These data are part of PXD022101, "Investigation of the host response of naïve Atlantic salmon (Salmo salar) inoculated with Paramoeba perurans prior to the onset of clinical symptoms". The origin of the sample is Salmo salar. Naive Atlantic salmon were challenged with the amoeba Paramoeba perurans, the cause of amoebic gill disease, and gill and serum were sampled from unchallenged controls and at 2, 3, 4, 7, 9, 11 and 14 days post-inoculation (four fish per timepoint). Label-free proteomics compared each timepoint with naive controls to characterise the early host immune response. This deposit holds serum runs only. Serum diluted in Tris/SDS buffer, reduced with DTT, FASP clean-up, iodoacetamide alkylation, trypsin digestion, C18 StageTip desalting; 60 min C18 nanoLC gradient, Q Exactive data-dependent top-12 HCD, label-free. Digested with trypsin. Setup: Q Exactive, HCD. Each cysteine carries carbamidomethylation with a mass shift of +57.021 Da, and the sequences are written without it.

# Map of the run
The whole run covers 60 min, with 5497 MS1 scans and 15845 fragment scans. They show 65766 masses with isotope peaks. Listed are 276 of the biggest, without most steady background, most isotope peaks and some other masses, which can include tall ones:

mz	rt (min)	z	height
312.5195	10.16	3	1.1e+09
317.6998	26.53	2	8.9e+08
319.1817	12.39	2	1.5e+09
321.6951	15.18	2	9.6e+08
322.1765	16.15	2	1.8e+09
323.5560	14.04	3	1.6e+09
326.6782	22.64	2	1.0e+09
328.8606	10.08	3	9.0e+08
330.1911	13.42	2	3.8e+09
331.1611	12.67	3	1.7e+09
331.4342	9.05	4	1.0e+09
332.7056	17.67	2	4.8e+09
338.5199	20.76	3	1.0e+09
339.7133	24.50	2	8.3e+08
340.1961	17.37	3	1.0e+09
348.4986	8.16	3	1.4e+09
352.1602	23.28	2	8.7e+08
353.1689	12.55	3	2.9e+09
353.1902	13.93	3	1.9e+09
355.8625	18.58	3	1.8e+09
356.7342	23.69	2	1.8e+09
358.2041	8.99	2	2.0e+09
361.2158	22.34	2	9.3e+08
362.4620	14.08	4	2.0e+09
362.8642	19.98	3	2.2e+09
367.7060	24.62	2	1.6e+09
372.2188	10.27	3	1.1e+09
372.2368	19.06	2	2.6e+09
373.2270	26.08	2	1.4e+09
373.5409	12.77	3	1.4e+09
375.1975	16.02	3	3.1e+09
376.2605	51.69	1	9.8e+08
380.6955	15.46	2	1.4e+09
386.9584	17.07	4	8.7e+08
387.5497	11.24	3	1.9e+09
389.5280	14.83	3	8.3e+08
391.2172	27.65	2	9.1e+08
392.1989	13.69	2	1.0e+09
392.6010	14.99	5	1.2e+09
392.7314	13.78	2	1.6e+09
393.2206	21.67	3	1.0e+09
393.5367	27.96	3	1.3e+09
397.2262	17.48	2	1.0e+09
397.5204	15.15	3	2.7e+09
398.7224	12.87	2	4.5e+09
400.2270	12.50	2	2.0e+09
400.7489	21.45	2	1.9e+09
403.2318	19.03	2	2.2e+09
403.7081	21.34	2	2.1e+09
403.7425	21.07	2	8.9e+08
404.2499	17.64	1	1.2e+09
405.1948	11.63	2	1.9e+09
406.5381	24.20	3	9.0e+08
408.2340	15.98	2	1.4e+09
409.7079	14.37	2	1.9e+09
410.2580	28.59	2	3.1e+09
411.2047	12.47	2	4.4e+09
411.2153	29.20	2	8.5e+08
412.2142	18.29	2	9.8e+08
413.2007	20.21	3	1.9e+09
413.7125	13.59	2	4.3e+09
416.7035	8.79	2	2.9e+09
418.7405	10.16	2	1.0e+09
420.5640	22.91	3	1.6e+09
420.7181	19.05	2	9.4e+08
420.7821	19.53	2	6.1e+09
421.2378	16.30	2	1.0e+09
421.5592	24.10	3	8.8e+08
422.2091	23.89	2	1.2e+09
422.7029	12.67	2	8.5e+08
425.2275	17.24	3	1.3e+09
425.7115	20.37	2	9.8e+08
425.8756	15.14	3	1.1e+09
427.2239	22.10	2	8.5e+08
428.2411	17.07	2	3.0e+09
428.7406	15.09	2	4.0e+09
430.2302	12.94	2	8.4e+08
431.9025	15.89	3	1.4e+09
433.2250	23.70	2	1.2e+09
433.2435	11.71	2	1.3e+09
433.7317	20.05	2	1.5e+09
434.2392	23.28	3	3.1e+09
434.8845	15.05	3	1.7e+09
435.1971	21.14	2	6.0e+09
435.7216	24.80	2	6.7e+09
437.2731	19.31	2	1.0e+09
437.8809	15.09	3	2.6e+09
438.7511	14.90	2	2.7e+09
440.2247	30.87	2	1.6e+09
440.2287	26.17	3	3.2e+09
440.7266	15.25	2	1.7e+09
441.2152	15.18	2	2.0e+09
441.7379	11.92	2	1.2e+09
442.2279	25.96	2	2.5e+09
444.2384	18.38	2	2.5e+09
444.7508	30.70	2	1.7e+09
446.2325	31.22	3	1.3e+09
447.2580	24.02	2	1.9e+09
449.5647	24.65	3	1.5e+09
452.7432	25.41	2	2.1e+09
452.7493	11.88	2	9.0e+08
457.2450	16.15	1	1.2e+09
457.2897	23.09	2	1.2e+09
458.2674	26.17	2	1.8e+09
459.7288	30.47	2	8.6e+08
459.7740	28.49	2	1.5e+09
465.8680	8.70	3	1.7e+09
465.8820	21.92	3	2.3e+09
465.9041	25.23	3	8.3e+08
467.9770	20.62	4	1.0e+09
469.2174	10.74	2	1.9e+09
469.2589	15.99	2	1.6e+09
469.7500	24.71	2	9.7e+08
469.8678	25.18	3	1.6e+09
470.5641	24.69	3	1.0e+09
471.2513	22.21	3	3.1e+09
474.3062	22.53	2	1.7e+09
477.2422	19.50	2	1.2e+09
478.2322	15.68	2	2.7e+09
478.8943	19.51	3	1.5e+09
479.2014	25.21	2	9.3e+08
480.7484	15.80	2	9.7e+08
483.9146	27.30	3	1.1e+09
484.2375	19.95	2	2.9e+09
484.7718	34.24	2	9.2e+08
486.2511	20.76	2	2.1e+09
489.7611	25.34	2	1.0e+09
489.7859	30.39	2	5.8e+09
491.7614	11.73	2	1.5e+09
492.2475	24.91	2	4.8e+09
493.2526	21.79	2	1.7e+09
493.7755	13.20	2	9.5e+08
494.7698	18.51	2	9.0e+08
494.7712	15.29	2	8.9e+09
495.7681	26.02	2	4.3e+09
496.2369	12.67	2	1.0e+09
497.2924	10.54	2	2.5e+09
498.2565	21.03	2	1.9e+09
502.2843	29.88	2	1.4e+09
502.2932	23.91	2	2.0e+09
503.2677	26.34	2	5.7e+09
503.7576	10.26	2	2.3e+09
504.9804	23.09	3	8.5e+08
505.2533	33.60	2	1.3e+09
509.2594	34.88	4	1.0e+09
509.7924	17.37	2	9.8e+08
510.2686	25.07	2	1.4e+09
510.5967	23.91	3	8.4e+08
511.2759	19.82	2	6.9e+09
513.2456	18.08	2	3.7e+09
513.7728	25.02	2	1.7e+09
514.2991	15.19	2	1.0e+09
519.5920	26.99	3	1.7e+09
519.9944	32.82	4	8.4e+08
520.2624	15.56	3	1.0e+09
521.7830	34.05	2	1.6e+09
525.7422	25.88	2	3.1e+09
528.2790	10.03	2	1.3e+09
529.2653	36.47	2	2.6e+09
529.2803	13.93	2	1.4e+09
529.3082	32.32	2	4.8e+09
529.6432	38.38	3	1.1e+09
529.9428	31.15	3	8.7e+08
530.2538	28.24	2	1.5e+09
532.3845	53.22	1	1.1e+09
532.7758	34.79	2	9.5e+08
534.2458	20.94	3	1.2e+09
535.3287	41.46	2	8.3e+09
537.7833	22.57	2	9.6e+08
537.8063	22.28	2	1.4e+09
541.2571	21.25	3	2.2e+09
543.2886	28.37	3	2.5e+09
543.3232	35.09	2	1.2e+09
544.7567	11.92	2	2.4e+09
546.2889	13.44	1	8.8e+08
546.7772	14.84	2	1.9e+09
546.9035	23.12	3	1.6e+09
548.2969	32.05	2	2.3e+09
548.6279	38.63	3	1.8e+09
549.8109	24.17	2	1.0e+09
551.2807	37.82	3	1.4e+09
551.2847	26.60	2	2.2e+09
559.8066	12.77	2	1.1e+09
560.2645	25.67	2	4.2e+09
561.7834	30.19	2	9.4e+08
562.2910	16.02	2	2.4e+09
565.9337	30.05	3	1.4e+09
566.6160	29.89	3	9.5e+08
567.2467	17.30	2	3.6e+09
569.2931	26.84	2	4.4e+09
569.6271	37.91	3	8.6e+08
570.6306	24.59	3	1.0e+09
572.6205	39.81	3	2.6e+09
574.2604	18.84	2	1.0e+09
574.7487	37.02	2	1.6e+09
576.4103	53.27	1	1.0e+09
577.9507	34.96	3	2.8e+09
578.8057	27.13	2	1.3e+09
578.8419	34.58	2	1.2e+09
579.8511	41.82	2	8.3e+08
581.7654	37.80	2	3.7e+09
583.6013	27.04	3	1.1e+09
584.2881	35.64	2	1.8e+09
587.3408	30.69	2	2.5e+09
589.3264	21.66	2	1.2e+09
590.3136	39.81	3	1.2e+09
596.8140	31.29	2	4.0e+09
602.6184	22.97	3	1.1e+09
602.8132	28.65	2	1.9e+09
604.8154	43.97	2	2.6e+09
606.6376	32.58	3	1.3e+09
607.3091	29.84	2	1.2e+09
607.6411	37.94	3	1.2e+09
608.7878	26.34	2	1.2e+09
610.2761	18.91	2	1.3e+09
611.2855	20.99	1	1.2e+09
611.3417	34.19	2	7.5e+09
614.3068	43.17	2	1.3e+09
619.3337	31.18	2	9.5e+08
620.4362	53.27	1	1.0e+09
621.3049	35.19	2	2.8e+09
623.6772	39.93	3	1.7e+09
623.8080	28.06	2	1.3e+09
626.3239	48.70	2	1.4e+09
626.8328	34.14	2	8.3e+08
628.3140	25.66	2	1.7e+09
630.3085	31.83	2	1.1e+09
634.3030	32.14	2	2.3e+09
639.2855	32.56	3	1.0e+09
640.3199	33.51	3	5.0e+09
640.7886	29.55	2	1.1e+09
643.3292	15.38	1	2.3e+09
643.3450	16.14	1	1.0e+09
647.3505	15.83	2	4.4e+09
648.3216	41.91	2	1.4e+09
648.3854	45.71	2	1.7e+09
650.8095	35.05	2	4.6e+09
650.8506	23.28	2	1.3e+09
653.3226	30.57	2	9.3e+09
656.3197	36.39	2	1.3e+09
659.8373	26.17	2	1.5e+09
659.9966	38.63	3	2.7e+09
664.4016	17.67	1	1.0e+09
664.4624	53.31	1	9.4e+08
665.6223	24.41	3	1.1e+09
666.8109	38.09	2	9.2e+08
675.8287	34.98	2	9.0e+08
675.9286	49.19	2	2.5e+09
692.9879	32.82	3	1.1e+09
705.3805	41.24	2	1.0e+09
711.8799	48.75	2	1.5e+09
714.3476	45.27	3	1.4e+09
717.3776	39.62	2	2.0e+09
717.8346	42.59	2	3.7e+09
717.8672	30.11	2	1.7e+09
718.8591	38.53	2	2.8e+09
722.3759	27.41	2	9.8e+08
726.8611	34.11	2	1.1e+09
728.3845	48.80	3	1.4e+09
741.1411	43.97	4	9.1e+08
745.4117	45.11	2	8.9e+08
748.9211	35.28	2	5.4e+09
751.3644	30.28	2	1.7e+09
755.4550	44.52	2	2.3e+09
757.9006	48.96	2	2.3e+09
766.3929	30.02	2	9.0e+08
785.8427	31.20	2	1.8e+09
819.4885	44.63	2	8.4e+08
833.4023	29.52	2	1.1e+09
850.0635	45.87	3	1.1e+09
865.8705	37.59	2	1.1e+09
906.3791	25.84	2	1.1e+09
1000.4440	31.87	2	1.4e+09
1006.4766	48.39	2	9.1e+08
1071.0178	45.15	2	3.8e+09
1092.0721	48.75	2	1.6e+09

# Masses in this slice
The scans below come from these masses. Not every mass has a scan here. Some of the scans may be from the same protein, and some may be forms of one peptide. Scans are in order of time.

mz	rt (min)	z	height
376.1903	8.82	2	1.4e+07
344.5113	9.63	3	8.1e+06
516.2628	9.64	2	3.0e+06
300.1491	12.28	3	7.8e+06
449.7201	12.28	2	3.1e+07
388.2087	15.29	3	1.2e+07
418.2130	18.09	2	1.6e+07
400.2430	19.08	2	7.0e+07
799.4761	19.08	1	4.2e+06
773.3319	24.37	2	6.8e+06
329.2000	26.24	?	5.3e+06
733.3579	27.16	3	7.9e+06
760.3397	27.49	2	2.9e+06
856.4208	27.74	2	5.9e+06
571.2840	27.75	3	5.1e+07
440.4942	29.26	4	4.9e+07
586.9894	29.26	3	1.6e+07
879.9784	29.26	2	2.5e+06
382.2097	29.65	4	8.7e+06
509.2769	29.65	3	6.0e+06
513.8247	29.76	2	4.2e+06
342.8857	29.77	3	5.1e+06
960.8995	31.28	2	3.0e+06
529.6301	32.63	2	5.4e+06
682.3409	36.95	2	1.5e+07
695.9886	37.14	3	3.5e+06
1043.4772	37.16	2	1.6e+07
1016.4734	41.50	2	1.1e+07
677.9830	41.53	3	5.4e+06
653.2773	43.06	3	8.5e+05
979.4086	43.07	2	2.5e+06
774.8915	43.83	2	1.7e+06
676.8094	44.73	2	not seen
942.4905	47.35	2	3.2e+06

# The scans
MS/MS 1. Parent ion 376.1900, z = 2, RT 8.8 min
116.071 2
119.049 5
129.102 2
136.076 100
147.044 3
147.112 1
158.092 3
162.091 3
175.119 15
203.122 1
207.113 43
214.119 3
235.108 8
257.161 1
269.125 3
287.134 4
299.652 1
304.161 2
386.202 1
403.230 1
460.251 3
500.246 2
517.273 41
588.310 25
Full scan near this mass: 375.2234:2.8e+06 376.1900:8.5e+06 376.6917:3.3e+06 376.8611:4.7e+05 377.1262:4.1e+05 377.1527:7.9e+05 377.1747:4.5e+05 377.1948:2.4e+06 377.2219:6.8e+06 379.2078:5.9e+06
Peak annotations: y1 (175.119), y2 (304.161), y3 (403.230), y4 (460.251), y5 (517.273), y6 (588.310), b2 (235.108), y1-NH3 (158.092), y2-NH3 (287.134), y3-NH3 (386.202), y5-NH3 (500.246), a2 (207.113), int(GGV) (214.119), immonium Y (136.076)
Likeliest peptide: YAGGVER
Confidence: 0.99
Source protein: Scavenger receptor cysteine-rich type 1 protein M130 isoform X1 (LOC106570622, A0A1S3M5V7)

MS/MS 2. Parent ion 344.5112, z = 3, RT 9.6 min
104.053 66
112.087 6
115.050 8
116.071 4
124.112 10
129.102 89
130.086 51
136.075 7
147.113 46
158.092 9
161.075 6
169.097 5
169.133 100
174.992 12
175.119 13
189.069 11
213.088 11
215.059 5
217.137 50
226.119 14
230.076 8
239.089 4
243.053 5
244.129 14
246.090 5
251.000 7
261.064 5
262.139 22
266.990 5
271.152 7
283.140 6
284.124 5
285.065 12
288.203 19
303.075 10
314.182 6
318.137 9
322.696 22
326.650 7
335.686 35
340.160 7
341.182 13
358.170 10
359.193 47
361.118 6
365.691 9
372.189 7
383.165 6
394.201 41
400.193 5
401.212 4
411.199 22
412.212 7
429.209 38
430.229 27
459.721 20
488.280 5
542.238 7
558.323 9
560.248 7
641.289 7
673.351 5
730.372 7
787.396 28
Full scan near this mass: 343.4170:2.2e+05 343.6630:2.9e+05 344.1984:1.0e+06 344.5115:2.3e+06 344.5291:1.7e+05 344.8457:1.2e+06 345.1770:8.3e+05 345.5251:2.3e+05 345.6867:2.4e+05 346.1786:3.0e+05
Peak annotations: y1 (147.113), y2 (262.139), y3 (359.193), y4 (430.229), y5 (558.323), y6 (673.351), y7 (730.372), y7^2 (365.691), y8 (787.396), y8^2 (394.201), y9^2 (459.721), y1-H2O (129.102), y1-NH3 (130.086), y2-H2O (244.129), y3-H2O (341.182), y5-NH3^2 (271.152), a2 (217.137), int(GG) (115.050), int(MG-CO) (161.075), int(AP) (169.097), int(MG) (189.069), int(PD) (213.088), int(GGD) (230.076), int(MGG) (246.090), int(APD) (284.124), int(GGDK) (358.170), int(MGGD) (361.118), int(GDKA) (372.189), immonium M (104.053)
Likeliest peptide: IMGGDKAPDK
Confidence: 0.99
Source protein: complement subcomponent C1r (c1r, A0ABM3DC40)

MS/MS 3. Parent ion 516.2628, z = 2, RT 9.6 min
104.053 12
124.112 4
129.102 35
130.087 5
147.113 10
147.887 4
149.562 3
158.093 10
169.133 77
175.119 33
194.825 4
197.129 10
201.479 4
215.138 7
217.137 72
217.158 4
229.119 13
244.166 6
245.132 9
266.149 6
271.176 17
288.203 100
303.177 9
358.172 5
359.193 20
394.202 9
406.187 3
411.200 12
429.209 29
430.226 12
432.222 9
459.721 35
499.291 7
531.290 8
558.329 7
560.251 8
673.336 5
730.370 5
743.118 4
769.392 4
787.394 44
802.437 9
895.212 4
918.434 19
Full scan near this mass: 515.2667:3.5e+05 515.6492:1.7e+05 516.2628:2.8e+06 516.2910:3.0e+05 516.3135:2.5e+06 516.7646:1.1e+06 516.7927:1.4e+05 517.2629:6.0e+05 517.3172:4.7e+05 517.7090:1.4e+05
The same neutral mass as scan 2, in a different charge state and at about the same time. Recurring here: scan 2's y1, y3, y4, y5, y7, y8, y8^2 and y9^2.
Peak annotations: y1 (147.113), y3 (359.193), y4 (430.226), y5 (558.329), y7 (730.370), y8 (787.394), y8^2 (394.202), y9 (918.434), y9^2 (459.721), b2 (245.132), b7 (673.336), y1-H2O (129.102), y1-NH3 (130.087), y8-H2O (769.392), a2 (217.137), int(GGDK) (358.172), immonium M (104.053)
Likeliest peptide: IMGGDKAPDK
Confidence: 0.99
Source protein: complement subcomponent C1r (c1r, A0ABM3DC40)

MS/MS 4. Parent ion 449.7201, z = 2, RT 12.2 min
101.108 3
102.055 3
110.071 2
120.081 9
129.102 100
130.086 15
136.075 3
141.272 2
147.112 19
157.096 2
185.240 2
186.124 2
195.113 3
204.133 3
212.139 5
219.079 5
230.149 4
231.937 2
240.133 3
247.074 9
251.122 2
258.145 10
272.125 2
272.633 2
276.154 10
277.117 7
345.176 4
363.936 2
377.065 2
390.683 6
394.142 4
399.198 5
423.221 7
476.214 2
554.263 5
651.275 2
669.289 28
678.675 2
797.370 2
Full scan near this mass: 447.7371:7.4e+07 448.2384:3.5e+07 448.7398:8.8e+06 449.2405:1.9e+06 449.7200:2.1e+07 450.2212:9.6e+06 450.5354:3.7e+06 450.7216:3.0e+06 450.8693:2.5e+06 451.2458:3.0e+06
Peak annotations: y1 (147.112), y2 (276.154), y3 (423.221), y4 (554.263), y5 (669.289), y6^2 (399.198), b2 (230.149), b3 (345.176), b4 (476.214), y1-H2O (129.102), y1-NH3 (130.086), y2-H2O (258.145), y5-H2O (651.275), y6-NH3^2 (390.683), b2-H2O (212.139), int(DM-CO) (219.079), int(DM) (247.074), int(FE) (277.117), int(DMF) (394.142), immonium K (101.108), immonium E (102.055), immonium F (120.081)
Likeliest peptide: TKDMFEK
Confidence: 0.99
Source protein: Apolipoprotein C-I (APOC1, B5XE16)

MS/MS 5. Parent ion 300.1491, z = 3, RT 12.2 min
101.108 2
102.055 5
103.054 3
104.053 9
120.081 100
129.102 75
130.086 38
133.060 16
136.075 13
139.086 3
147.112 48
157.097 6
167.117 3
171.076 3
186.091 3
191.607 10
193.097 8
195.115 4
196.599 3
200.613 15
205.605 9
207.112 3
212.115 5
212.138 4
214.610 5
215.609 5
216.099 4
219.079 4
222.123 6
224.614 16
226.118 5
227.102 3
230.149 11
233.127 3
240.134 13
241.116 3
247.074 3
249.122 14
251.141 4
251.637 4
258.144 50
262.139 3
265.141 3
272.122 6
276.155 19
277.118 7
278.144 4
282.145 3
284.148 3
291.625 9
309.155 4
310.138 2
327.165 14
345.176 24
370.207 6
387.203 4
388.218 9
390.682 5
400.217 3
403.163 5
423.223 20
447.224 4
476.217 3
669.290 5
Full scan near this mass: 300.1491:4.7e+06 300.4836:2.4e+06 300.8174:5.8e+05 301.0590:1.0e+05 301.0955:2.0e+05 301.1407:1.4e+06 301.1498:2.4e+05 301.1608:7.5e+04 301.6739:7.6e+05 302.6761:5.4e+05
Same neutral mass as scan 4, in a different charge state and at about the same time. Shared peaks include scan 4's b2, b3, b4, y1, y2, y3 and y5.
Peak annotations: y1 (147.112), y2 (276.155), y3 (423.223), y3^2 (212.115), y5 (669.290), b2 (230.149), b3 (345.176), b4 (476.217), y1-H2O (129.102), y1-NH3 (130.086), y2-H2O (258.144), y6-NH3^2 (390.682), b2-H2O (212.138), b3-H2O (327.165), int(DM-CO) (219.079), int(DM) (247.074), int(FE-CO) (249.122), int(FE) (277.118), immonium K (101.108), immonium E (102.055), immonium M (104.053), immonium F (120.081)
Likeliest peptide: TKDMFEK
Confidence: 0.99
Source protein: Apolipoprotein C-I (APOC1, B5XE16)

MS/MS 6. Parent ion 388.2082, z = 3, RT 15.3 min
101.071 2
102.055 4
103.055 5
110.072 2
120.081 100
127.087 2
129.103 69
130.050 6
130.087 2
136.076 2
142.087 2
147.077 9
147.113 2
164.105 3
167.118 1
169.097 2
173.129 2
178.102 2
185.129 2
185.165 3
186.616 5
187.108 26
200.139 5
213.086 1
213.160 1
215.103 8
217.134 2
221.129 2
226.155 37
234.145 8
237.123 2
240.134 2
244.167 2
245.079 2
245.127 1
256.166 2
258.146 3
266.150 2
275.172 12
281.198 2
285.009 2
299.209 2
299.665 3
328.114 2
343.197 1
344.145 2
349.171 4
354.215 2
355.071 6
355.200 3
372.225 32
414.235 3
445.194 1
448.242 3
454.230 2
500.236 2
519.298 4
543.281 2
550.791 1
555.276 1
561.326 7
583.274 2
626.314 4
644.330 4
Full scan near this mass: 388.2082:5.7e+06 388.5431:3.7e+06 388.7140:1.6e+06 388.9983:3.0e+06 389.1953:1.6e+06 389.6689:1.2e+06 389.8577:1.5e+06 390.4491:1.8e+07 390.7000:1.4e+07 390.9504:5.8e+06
Peak annotations: y1 (147.077), y2 (275.172), y3 (372.225), y3^2 (186.616), y4 (519.298), b2 (200.139), b3 (299.209), b4 (414.235), b5 (543.281), b6 (644.330), y1-NH3 (130.050), y2-NH3 (258.146), y3-H2O (354.215), y3-NH3 (355.200), y3-NH3^2 (178.102), b3-H2O (281.198), b6-H2O (626.314), int(VD-CO) (187.108), int(VD) (215.103), int(FP-CO) (217.134), int(PK) (226.155), int(DE) (245.079), int(FP) (245.127), int(KVD) (343.197), int(VDE) (344.145), int(VDET) (445.194), immonium Q (101.071), immonium E (102.055), immonium F (120.081)
Likeliest peptide: AKVDETFPKQ
Confidence: 0.99
Source protein: Apolipoprotein C-I (APOC1, B5XE16)

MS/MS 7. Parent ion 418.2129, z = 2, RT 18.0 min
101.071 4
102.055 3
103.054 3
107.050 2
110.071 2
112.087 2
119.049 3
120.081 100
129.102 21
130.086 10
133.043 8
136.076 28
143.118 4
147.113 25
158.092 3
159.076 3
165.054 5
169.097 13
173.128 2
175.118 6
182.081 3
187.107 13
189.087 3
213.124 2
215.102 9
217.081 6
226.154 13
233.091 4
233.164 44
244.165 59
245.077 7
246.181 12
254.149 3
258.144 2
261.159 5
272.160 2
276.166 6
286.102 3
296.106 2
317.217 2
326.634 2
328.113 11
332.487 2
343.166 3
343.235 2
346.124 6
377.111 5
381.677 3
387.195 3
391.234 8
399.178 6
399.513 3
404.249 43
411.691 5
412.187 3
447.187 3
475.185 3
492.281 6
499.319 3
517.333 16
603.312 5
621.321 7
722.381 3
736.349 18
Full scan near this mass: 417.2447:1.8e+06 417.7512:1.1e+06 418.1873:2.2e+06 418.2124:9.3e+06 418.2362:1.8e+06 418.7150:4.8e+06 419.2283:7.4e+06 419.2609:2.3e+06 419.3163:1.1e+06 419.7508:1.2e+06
Peak annotations: y1 (147.113), y2 (244.165), y3 (391.234), y4 (492.281), y5 (621.321), y6 (736.349), b2 (215.102), y1-H2O (129.102), y1-NH3 (130.086), y2-H2O (226.154), y5-H2O (603.312), a2 (187.107), int(DE-CO) (217.081), int(DE) (245.077), int(DET-H2O) (328.113), int(DET) (346.124), immonium E (102.055), immonium F (120.081)
Likeliest peptide: VDETFPK
Confidence: 0.99
Source protein: Apolipoprotein C-I (APOC1, B5XE16)

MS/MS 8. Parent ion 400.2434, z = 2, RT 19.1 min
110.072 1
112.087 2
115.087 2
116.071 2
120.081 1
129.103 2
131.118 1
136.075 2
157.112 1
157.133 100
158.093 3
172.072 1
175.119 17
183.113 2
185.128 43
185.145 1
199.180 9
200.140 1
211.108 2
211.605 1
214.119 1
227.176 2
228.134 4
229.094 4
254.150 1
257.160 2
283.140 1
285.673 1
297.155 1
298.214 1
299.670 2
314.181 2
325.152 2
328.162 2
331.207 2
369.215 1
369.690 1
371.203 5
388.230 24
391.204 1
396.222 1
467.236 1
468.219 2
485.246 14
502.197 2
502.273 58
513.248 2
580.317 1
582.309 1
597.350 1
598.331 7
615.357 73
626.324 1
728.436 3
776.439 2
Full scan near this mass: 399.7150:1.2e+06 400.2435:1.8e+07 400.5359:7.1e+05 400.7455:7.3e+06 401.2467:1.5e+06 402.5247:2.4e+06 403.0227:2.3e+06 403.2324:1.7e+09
Peak annotations: y1 (175.119), y3 (331.207), y4 (388.230), y5 (502.273), y6 (615.357), y7 (728.436), b2 (185.128), b3 (298.214), y1-NH3 (158.093), y2-NH3 (257.160), y3-NH3 (314.181), y4-NH3 (371.203), y5-NH3 (485.246), y6-NH3 (598.331), y6-NH3^2 (299.670), a2 (157.133), int(NG) (172.072), int(LL-CO) (199.180), int(LN-CO) (200.140), int(GGV) (214.119), int(LL) (227.176), int(LN) (228.134), int(NGG) (229.094), int(NGGV) (328.162), immonium R-NH3 (112.087)
Likeliest peptide: ALLNGGVR
Confidence: 0.99
Source protein: complement subcomponent C1r (c1r, A0ABM3DC40)

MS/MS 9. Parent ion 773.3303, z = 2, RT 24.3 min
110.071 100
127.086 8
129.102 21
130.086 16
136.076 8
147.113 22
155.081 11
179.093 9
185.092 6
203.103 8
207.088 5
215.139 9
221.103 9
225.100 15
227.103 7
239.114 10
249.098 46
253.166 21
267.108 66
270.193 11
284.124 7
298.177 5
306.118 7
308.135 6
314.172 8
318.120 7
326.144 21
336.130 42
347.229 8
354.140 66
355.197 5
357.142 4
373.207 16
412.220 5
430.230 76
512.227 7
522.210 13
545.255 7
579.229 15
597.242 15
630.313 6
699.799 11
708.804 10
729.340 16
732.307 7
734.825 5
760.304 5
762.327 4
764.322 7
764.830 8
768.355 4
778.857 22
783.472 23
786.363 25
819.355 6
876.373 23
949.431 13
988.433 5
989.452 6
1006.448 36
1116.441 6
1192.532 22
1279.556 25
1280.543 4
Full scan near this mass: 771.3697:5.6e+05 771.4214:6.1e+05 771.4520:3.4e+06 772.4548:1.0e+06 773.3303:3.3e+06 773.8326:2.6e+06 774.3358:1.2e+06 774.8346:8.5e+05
Peak annotations: y1 (147.113), y3 (373.207), y4 (430.230), y5 (545.255), y7 (729.340), y8 (786.363), y9 (949.431), y10 (1006.448), y11 (1192.532), y12 (1279.556), b2 (267.108), b3 (354.140), b5 (597.242), b6 (760.304), b10 (1116.441), y1-H2O (129.102), y1-NH3 (130.086), y3-H2O (355.197), y4-H2O (412.220), y8-H2O (768.355), y10-H2O (988.433), y13-H2O^2 (699.799), b2-H2O (249.098), b3-H2O (336.130), b4-H2O (522.210), b5-H2O (579.229), a2 (239.114), a3 (326.144), a6 (732.307), precursor-H2O^2 (764.322), int(GP-CO) (127.086), int(GP) (155.081), int(PS) (185.092), int(HS-H2O) (207.088), int(HS) (225.100), int(PE) (227.103), int(GPE) (284.124), int(GPSD) (357.142), immonium H (110.071), immonium Y (136.076), precursor-H2O^2+i (764.830)
Likeliest peptide: [Acetyl]-SHSWGYGPSDGPEK
Confidence: 0.99
Source protein: Carbonic anhydrase (CAHZ, B5X3I8)

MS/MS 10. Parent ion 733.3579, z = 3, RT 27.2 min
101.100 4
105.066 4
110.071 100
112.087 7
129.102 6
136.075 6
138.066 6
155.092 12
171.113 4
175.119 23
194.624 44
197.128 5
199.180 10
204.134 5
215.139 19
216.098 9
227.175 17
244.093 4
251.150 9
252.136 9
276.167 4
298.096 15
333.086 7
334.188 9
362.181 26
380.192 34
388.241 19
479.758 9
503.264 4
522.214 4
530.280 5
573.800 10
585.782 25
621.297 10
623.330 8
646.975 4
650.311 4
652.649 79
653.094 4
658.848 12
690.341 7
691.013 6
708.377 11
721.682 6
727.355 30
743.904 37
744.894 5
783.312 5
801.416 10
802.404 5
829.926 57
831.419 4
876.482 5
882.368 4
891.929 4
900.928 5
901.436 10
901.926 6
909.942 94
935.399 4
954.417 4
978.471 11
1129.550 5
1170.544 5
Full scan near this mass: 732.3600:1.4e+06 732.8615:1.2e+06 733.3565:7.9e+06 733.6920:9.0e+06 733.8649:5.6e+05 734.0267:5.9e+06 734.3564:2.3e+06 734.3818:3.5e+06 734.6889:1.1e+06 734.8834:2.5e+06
Peak annotations: y1 (175.119), y3 (388.241), y3^2 (194.624), y4 (503.264), y4^2 (252.136), y9^2 (479.758), y10^2 (530.280), y11^2 (573.800), y12^2 (623.330), y13^2 (658.848), y14^2 (708.377), y15^2 (743.904), y16^2 (801.416), y17^2 (829.926), y18^2 (909.942), y19^2 (978.471), y19^3 (652.649), y20^3 (690.341), b3 (380.192), b7 (783.312), b8 (882.368), y11-NH3 (1129.550), y18-H2O^2 (900.928), y18-NH3^2 (901.436), b3-H2O (362.181), b4-H2O (522.214), b9-H2O (935.399), a2 (215.139), precursor-H2O^3 (727.355), int(AV) (171.113), int(TGG) (216.098), int(GDA) (244.093), int(LH) (251.150), int(HC) (298.096), int(CGD) (333.086), immonium H (110.071), immonium R-NH3 (112.087)
Likeliest peptide: ELHCGDAVAVSTGGLVEDGRR
Confidence: 0.99
Source protein: Scavenger receptor cysteine-rich type 1 protein M130 isoform X1 (LOC106570622, A0A1S3M5V7)

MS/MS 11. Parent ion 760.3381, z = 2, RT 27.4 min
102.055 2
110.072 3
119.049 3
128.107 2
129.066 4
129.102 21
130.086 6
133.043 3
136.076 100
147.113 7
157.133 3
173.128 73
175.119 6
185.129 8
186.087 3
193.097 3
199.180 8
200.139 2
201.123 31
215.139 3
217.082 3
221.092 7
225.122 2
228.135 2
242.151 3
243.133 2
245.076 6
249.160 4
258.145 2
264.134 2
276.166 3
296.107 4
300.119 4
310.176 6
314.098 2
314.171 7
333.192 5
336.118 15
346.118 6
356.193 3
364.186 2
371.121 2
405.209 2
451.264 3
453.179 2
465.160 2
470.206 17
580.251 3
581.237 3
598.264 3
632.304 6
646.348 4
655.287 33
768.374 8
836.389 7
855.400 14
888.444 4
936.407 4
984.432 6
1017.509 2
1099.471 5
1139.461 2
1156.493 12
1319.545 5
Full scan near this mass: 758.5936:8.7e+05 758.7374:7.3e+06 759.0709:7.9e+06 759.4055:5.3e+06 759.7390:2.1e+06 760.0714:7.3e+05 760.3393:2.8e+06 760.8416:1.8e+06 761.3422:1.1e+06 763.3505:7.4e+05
Peak annotations: y1 (147.113), y2 (310.176), y3 (470.206), y4 (598.264), y5 (655.287), y6 (768.374), y7 (855.400), y8 (984.432), y9 (1099.471), y10 (1156.493), y11 (1319.545), b2 (201.123), b3 (364.186), y1-H2O (129.102), y1-NH3 (130.086), y3-NH3 (453.179), y4-H2O (580.251), y4-NH3 (581.237), y10-NH3 (1139.461), a2 (173.128), int(GQ) (186.087), int(YG-CO) (193.097), int(ES) (217.082), int(YG) (221.092), int(DE) (245.076), int(SIG) (258.145), int(YGD) (336.118), int(GQC) (346.118), int(YGDE) (465.160), immonium E (102.055), immonium C(cam) (133.043), immonium Y (136.076)
Likeliest peptide: SLYGDESIGQCYK
Confidence: 0.99
Source protein: Scavenger receptor cysteine-rich type 1 protein M130 isoform X1 (LOC106570622, A0A1S3M5V7)

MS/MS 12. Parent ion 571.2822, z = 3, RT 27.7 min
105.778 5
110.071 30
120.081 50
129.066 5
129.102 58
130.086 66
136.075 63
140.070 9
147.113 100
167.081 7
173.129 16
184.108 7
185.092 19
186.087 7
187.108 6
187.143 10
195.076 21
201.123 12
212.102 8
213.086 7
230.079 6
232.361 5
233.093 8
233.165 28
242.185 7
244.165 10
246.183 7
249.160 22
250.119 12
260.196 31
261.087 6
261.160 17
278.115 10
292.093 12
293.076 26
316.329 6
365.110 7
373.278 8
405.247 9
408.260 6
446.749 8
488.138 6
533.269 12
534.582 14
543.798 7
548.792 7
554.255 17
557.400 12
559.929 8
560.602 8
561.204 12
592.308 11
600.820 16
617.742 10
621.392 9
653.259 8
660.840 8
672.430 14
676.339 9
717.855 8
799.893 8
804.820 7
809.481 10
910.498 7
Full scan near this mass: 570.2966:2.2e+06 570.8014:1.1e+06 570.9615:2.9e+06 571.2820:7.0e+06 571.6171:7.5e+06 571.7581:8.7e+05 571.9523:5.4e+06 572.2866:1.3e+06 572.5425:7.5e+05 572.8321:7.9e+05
Peak annotations: y1 (147.113), y2 (260.196), y3 (373.278), y3^2 (187.143), y5 (557.400), y6 (672.430), y7 (809.481), y7^2 (405.247), y9^2 (543.798), y10^2 (600.820), y14^3 (533.269), b2 (212.102), y1-H2O (129.102), y1-NH3 (130.086), y2-H2O (242.185), y10-NH3^2 (592.308), b2-NH3 (195.076), a2 (184.108), int(PD-CO) (185.092), int(NA) (186.087), int(PD) (213.086), int(NY-CO) (250.119), int(NY) (278.115), immonium H (110.071), immonium Y (136.075)
Likeliest peptide: NPDNANYNHDIALIK
Confidence: 0.99
Source protein: complement subcomponent C1r (c1r, A0ABM3DC40)

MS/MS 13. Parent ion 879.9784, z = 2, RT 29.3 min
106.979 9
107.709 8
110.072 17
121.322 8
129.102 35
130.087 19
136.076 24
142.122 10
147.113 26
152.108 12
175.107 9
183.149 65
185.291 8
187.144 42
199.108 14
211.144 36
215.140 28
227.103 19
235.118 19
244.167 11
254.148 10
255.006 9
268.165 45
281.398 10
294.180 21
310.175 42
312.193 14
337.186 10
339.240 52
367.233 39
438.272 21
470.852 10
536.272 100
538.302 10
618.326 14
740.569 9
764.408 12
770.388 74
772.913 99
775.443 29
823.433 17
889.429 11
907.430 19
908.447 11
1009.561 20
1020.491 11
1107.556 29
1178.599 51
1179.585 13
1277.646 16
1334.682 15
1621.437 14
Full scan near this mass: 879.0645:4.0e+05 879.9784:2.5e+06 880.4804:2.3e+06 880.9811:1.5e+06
Peak annotations: y1 (147.113), y2 (310.175), y4 (536.272), y6 (770.388), y7 (907.430), y9 (1107.556), y10 (1178.599), y11 (1277.646), y12 (1334.682), y14^2 (772.913), y15^2 (823.433), b2 (215.140), b3 (312.193), y1-H2O (129.102), y1-NH3 (130.087), y7-H2O (889.429), y14-NH3^2 (764.408), b3-H2O (294.180), a2 (187.144), int(PL-CO) (183.149), int(TP) (199.108), int(PL) (211.144), int(PE) (227.103), int(HP) (235.118), int(PLG) (268.165), int(PLGV) (367.233), int(PLGVA) (438.272), immonium H (110.072), immonium Y (136.076)
Likeliest peptide: LTPLGVASLHPHPEYK
Confidence: 0.99
Source protein: complement subcomponent C1r (c1r, A0ABM3DC40)

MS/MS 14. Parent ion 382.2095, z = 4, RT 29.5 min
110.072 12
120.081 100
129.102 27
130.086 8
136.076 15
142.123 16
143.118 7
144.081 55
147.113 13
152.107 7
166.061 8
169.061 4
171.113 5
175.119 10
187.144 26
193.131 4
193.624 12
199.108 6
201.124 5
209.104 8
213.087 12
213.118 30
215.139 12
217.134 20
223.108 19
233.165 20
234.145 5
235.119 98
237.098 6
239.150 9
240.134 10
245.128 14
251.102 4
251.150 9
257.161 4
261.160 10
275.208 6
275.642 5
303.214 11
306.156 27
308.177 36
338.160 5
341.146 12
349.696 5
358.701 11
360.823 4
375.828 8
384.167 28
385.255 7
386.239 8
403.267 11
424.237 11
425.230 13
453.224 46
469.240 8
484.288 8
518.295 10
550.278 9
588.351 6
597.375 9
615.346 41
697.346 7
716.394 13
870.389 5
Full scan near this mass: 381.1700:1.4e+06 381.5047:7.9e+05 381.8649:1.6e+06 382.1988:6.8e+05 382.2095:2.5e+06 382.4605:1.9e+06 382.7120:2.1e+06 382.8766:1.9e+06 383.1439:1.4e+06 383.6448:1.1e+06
Peak annotations: y1 (147.113), y2 (275.208), y3 (403.267), y4 (518.295), y5 (615.346), y5^2 (308.177), y6 (716.394), y6^2 (358.701), b2 (235.119), b3 (306.156), b4 (453.224), b5 (550.278), b5^2 (275.642), b6 (697.346), y1-H2O (129.102), y1-NH3 (130.086), y3-H2O (385.255), y3-NH3 (386.239), y3-NH3^2 (193.624), y6-H2O^2 (349.696), a4 (425.230), int(TP-CO) (171.113), int(LT-CO) (187.144), int(TP) (199.108), int(HA) (209.104), int(PD) (213.087), int(LT) (215.139), int(FP-CO) (217.134), int(FL-CO) (233.165), int(FP) (245.128), int(QK) (257.161), int(FL) (261.160), int(PDQ) (341.146), int(PDQK) (469.240), immonium H (110.072), immonium F (120.081)
Likeliest peptide: PHAFPFLTPDQKK
Confidence: 0.99
Source protein: Fructose-bisphosphate aldolase A (B5DGM7)

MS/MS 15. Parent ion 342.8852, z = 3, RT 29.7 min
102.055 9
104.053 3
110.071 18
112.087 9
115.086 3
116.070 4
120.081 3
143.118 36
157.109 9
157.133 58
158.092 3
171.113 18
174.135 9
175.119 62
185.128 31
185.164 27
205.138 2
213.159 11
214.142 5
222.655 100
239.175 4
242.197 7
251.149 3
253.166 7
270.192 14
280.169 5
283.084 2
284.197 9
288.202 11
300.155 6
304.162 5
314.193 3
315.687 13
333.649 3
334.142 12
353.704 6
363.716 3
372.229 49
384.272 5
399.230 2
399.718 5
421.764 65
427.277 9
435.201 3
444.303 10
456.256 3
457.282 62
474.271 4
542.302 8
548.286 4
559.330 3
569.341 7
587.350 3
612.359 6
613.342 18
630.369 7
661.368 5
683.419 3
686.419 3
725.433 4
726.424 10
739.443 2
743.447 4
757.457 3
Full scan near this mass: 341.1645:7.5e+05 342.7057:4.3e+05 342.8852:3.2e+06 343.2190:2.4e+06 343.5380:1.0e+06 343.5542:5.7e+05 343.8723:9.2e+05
Peak annotations: y1 (175.119), y3 (444.303), y3^2 (222.655), y4 (559.330), y4^2 (280.169), y5 (630.369), y5^2 (315.687), y6 (743.447), y6^2 (372.229), y7^2 (421.764), y8^2 (457.282), b2 (185.128), b3 (284.197), y1-H2O (157.109), y1-NH3 (158.092), y2-NH3 (314.193), y3-NH3 (427.277), y3-NH3^2 (214.142), y4-NH3 (542.302), y5-H2O (612.359), y5-NH3 (613.342), y6-NH3 (726.424), y6-NH3^2 (363.716), a2 (157.133), int(AV-CO) (143.118), int(AV) (171.113), int(VL-CO) (185.164), int(VL) (213.159), int(LR-CO) (242.197), int(LR) (270.192), int(LAD) (300.155), int(ADLR) (456.256), immonium R-NH3 (112.087)
Likeliest peptide: LAVLADLRR
Confidence: 0.99
Source protein: Phospholipid transfer protein-like (LOC106583677, A0A1S3P7R9)

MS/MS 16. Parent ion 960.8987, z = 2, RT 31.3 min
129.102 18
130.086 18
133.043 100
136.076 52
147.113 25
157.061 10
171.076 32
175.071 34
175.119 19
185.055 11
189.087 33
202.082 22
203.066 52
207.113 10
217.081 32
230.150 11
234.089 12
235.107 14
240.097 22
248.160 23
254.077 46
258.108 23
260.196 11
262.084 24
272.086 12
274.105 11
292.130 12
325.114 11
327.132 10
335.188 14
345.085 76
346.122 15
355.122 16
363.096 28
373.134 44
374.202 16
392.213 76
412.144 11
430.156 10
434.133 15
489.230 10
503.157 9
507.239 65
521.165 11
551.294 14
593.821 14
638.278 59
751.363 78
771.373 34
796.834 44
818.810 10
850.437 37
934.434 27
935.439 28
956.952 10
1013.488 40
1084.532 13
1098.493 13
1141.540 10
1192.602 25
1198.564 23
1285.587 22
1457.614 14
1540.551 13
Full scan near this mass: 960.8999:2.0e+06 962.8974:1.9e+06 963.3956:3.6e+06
Peak annotations: y1 (147.113), y2 (248.160), y3 (335.188), y4 (392.213), y5 (507.239), y6 (638.278), y7 (751.363), y8 (850.437), y9 (1013.488), y10 (1084.532), y11 (1141.540), y12 (1198.564), b2 (203.066), b3 (363.096), b5 (521.165), y1-H2O (129.102), y1-NH3 (130.086), y2-H2O (230.150), y4-H2O (374.202), y5-H2O (489.230), b2-H2O (185.055), b3-H2O (345.085), b5-H2O (503.157), a2 (175.071), int(ST-H2O) (171.076), int(ST) (189.087), int(SGG) (202.082), int(AY-CO) (207.113), int(CT-CO) (234.089), int(AY) (235.107), int(CT) (262.084), int(TGD) (274.105), int(GAY) (292.130), int(CTGD) (434.133), immonium C(cam) (133.043), immonium Y (136.076)
Likeliest peptide: DSCTGDSGGAYVLMDGSTK
Confidence: 0.99
Source protein: complement subcomponent C1r (c1r, A0ABM3DC40)

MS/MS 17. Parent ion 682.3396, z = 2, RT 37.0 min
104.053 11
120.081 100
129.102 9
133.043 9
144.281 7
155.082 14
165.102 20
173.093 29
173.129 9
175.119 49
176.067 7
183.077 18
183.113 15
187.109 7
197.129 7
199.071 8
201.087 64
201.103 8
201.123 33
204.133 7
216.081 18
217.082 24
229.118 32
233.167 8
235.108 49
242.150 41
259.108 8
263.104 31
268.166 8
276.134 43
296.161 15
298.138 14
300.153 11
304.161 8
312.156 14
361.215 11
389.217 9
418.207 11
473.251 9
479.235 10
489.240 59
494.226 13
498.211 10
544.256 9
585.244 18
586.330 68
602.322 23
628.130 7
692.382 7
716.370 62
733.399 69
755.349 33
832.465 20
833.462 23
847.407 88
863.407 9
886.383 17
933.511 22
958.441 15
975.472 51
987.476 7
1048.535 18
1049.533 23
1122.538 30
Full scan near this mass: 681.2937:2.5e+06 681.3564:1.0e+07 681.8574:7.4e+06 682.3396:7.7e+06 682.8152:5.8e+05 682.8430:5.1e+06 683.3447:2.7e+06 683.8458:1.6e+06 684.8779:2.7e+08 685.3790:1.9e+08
Peak annotations: y1 (175.119), y2 (304.161), y3 (418.207), y4 (489.240), y5 (602.322), y6 (716.370), y7 (847.407), y8 (975.472), y9 (1122.538), b3 (242.150), b4 (389.217), y8-NH3 (958.441), y8-H2O^2 (479.235), immonium M (104.053), immonium F (120.081)
Likeliest peptide: AGIFQMNIANER
Confidence: 0.99
Source protein: Phospholipid transfer protein-like (LOC106583677, A0A1S3P7R9)
Looks chimeric with: EAIDTVFPSNIR, 2+, precursor 681.36. Ions: b2 (201.087), y5 (586.330), y6 (733.399), y7 (832.465), y8 (933.511)

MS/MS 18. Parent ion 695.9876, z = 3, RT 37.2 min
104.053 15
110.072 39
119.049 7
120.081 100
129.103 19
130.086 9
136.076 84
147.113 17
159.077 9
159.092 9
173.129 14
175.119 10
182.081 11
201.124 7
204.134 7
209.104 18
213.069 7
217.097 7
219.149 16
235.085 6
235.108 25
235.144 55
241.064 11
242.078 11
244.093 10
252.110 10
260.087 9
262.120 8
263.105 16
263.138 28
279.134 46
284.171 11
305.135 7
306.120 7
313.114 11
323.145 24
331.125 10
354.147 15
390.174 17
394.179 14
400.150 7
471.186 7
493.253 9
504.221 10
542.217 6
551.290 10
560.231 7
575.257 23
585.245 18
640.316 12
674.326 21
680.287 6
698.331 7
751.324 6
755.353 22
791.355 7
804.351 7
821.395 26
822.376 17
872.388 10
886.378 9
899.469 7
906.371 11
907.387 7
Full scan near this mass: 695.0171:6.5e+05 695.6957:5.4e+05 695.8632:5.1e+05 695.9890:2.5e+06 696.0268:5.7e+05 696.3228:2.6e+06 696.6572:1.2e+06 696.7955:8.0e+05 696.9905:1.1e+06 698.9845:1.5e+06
Peak annotations: y1 (182.081), y3 (390.174), y4 (504.221), y5 (575.257), y6 (674.326), y7 (821.395), b2 (263.138), b7 (680.287), b8 (751.324), y2-H2O (235.108), b9-H2O (804.351), a2 (235.144), int(AS) (159.077), int(SL-CO) (173.129), int(SL) (201.124), int(HA) (209.104), int(SGD-H2O) (242.078), int(AGD) (244.093), int(NH) (252.110), int(SGD) (260.087), int(ANH) (323.145), int(ASGD) (331.125), immonium H (110.072), immonium F (120.081), immonium Y (136.076)
Likeliest peptide: YVASGDSAAAGDSLFVANHAY
Confidence: 0.99
Source protein: Fructose-bisphosphate aldolase A (B5DGM7)

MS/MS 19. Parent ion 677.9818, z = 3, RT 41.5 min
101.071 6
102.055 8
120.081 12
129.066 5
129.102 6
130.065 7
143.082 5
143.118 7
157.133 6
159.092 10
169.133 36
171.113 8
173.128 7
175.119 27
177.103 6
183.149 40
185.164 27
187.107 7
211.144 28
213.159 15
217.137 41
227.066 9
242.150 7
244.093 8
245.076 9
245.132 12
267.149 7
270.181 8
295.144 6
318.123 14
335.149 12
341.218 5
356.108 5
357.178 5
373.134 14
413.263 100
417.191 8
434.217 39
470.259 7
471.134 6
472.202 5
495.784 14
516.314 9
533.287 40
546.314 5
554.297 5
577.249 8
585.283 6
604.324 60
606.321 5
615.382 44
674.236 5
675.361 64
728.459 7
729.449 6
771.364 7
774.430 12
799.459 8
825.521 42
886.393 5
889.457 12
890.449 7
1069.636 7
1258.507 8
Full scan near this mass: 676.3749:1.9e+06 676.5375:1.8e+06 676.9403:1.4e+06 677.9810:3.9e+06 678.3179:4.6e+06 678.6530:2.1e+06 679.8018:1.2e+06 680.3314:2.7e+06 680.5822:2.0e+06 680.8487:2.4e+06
Peak annotations: y1 (175.119), y2 (335.149), y3 (434.217), y4 (533.287), y4^2 (267.149), y5 (604.324), y6 (675.361), y7 (774.430), y8 (889.457), b2 (213.159), b3 (270.181), b4 (341.218), b5 (470.259), b6 (585.283), b7 (771.364), b8 (886.393), y2-NH3 (318.123), y3-NH3 (417.191), a2 (185.164), int(VAA) (242.150), int(VGAE) (357.178), int(DQE) (373.134), int(QEDV) (472.202), immonium Q (101.071), immonium E (102.055), immonium W (159.092)
Likeliest peptide: IVGAEDWDQEDVAAVVCR
Confidence: 0.90
Source protein: a variant or close relative of Scavenger receptor cysteine-rich type 1 protein M130 isoform X1 (LOC106570622, A0A1S3M5V7)

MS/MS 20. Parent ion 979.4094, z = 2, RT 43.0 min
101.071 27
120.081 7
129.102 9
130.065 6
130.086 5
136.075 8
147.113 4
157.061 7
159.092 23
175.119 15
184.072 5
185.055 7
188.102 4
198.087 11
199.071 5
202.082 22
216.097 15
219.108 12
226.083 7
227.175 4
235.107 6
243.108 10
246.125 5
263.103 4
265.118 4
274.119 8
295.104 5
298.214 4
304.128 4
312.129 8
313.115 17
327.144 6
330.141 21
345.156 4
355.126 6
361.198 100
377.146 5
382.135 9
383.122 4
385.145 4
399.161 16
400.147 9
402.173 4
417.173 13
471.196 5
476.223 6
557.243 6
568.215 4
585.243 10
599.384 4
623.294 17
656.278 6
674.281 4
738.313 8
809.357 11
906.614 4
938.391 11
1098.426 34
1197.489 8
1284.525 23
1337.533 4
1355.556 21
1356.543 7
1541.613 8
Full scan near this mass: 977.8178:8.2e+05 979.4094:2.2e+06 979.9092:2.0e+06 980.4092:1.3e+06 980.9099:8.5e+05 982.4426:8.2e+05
Peak annotations: y1 (175.119), y2 (361.198), y3 (476.223), y4 (623.294), y5 (738.313), y6 (809.357), y7 (938.391), y8 (1098.426), y9 (1197.489), y10 (1284.525), y11 (1355.556), b2 (202.082), b3 (330.141), b4 (417.173), b6 (674.281), y11-H2O (1337.533), b2-H2O (184.072), b2-NH3 (185.055), b3-H2O (312.129), b3-NH3 (313.115), b4-H2O (399.161), b4-NH3 (400.147), b5-H2O (585.243), b6-H2O (656.278), int(QS-CO) (188.102), int(QS-H2O) (198.087), int(QS) (216.097), int(DF-CO) (235.107), int(NQ) (243.108), int(SW-CO) (246.125), int(DF) (263.103), int(SW) (274.119), int(SWA-H2O) (327.144), int(SWA) (345.156), int(QSW) (402.173), immonium Q (101.071), immonium F (120.081), immonium W (159.092)
Likeliest peptide: SNQSWASVCEADFDWR
Confidence: 0.99
Source protein: Scavenger receptor cysteine-rich type 1 protein M130 isoform X1 (LOC106570622, A0A1S3M5V7)

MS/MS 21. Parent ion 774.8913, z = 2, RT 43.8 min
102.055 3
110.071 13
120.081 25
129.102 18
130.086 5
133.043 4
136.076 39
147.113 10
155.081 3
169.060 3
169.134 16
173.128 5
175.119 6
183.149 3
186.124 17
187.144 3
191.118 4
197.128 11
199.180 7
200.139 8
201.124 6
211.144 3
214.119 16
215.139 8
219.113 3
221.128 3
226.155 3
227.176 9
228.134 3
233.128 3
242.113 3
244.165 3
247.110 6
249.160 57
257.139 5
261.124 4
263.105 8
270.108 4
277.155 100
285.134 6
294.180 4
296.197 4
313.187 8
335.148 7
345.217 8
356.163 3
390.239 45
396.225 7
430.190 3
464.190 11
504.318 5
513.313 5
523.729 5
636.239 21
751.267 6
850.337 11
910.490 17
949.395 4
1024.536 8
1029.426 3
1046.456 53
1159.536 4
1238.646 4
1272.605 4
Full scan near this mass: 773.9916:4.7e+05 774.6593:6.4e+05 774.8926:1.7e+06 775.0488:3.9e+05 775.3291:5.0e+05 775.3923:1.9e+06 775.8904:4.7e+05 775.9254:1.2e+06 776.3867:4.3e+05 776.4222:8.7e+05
Peak annotations: y1 (175.119), y2 (335.148), y3 (464.190), y5 (636.239), y6 (751.267), y7 (850.337), y8 (949.395), y9 (1046.456), y9^2 (523.729), y10 (1159.536), y11 (1272.605), b2 (277.155), b3 (390.239), y9-NH3 (1029.426), a2 (249.160), int(PV-CO) (169.134), int(LP-CO) (183.149), int(PV) (197.128), int(IL-CO) (199.180), int(LP) (211.144), int(IL) (227.176), int(PVV) (296.197), immonium E (102.055), immonium C(cam) (133.043), immonium Y (136.076)
Likeliest peptide: YILLPVVDGDECR
Confidence: 0.99
Source protein: a variant or close relative of complement subcomponent C1r (c1r, A0ABM3DC40)

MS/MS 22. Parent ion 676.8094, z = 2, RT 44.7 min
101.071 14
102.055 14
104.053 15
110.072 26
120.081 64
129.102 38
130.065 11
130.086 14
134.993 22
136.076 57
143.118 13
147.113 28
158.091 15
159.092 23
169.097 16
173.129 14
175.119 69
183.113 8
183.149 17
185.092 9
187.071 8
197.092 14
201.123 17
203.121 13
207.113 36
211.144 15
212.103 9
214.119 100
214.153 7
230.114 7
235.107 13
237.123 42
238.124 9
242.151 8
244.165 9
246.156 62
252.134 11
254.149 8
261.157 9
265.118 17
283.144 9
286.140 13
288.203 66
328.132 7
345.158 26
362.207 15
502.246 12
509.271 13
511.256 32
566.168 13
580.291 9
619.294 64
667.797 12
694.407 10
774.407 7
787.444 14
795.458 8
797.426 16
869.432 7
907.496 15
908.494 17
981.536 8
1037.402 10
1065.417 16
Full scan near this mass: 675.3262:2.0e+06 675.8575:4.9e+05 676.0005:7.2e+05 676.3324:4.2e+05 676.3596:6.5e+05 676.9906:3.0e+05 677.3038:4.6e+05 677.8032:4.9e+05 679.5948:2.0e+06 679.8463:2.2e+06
Peak annotations: nothing assigned
Likeliest peptide: no peptide assigned

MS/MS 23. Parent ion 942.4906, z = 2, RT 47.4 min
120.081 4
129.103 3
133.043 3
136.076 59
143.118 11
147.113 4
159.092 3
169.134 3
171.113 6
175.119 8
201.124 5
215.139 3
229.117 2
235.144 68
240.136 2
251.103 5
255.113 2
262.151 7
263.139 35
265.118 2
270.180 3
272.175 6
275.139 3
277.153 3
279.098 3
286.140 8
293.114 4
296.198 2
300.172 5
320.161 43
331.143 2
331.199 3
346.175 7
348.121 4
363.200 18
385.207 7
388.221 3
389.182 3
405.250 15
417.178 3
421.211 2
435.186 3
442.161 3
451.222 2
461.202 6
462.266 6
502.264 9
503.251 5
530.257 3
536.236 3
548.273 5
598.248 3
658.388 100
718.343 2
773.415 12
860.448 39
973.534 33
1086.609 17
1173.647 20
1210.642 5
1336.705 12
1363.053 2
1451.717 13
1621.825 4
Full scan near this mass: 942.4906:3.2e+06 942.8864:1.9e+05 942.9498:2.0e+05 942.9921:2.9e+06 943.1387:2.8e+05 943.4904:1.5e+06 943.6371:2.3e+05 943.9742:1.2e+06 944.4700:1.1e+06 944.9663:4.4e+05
Peak annotations: y1 (175.119), y2 (262.151), y3 (363.200), y4 (462.266), y6 (658.388), y7 (773.415), y8 (860.448), y9 (973.534), y10 (1086.609), y11 (1173.647), y12 (1336.705), y15 (1621.825), b2 (263.139), b3 (320.161), b5 (548.273), y3-NH3 (346.175), b5-H2O (530.257), a2 (235.144), int(GI-CO) (143.118), int(GI) (171.113), int(SL) (201.124), int(ID) (229.117), int(YS) (251.103), int(VGI) (270.180), int(DY) (279.098), int(GID) (286.140), int(PVV) (296.198), int(VGID) (385.207), immonium Y (136.076)
Likeliest peptide: YVGIDYSLLSDPVVTSR
Confidence: 0.99
Source protein: Phospholipid transfer protein-like (LOC106583677, A0A1S3P7R9)

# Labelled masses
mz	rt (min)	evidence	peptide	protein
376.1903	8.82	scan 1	YAGGVER	Scavenger receptor cysteine-rich type 1 protein M130 isoform X1 (A0A1S3M5V7)
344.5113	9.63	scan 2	IMGGDKAPDK	c1r
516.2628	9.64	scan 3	IMGGDKAPDK	c1r
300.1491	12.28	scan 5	TKDMFEK	APOC1
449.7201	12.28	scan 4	TKDMFEK	APOC1
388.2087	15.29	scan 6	AKVDETFPKQ	APOC1
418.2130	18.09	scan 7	VDETFPK	APOC1
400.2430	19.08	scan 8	ALLNGGVR	c1r
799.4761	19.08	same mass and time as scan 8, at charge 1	ALLNGGVR	c1r
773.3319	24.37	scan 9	[Acetyl]-SHSWGYGPSDGPEK	CAHZ
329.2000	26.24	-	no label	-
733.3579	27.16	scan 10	ELHCGDAVAVSTGGLVEDGRR	Scavenger receptor cysteine-rich type 1 protein M130 isoform X1 (A0A1S3M5V7)
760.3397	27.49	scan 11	SLYGDESIGQCYK	Scavenger receptor cysteine-rich type 1 protein M130 isoform X1 (A0A1S3M5V7)
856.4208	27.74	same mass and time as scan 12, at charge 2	NPDNANYNHDIALIK	c1r
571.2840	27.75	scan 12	NPDNANYNHDIALIK	c1r
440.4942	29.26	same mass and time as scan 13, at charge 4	LTPLGVASLHPHPEYK	c1r
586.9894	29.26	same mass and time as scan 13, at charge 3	LTPLGVASLHPHPEYK	c1r
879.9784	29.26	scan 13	LTPLGVASLHPHPEYK	c1r
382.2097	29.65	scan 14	PHAFPFLTPDQKK	Fructose-bisphosphate aldolase A (B5DGM7)
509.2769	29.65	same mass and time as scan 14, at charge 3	PHAFPFLTPDQKK	Fructose-bisphosphate aldolase A (B5DGM7)
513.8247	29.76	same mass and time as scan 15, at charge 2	LAVLADLRR	Phospholipid transfer protein-like (A0A1S3P7R9)
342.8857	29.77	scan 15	LAVLADLRR	Phospholipid transfer protein-like (A0A1S3P7R9)
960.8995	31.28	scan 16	DSCTGDSGGAYVLMDGSTK	c1r
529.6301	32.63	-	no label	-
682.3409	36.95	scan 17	AGIFQMNIANER	Phospholipid transfer protein-like (A0A1S3P7R9)
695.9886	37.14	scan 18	YVASGDSAAAGDSLFVANHAY	Fructose-bisphosphate aldolase A (B5DGM7)
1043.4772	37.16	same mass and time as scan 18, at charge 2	YVASGDSAAAGDSLFVANHAY	Fructose-bisphosphate aldolase A (B5DGM7)
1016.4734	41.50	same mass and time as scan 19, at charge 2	IVGAEDWDQEDVAAVVCR	a variant or close relative of Scavenger receptor cysteine-rich type 1 protein M130 isoform X1 (A0A1S3M5V7)
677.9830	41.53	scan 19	IVGAEDWDQEDVAAVVCR	a variant or close relative of Scavenger receptor cysteine-rich type 1 protein M130 isoform X1 (A0A1S3M5V7)
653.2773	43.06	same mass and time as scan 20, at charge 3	SNQSWASVCEADFDWR	Scavenger receptor cysteine-rich type 1 protein M130 isoform X1 (A0A1S3M5V7)
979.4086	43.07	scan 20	SNQSWASVCEADFDWR	Scavenger receptor cysteine-rich type 1 protein M130 isoform X1 (A0A1S3M5V7)
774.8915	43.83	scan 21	YILLPVVDGDECR	a variant or close relative of c1r
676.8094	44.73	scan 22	no label	-
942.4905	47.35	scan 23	YVGIDYSLLSDPVVTSR	Phospholipid transfer protein-like (A0A1S3P7R9)

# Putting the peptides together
- Scans 1, 10, 11, 19 and 20: 5 peptides of Scavenger receptor cysteine-rich type 1 protein M130 isoform X1 (LOC106570622, A0A1S3M5V7) or of its close relatives.
- Scans 2, 3, 8, 12, 13, 16 and 21: 6 peptides of complement subcomponent C1r (c1r, A0ABM3DC40) or of its close relatives.
- Scans 4, 5, 6 and 7: 3 peptides of Apolipoprotein C-I (APOC1, B5XE16). These scans cover residues 49-55 and 78-87 of its 88 residues.
- Scans 14 and 18: 2 peptides of Fructose-bisphosphate aldolase A (B5DGM7). These scans cover residues 2-14 and 343-363 of its 363 residues.
- Scans 15, 17 and 23: 3 peptides of Phospholipid transfer protein-like (LOC106583677, A0A1S3P7R9). These scans cover residues 214-230, 285-296 and 386-394 of its 486 residues.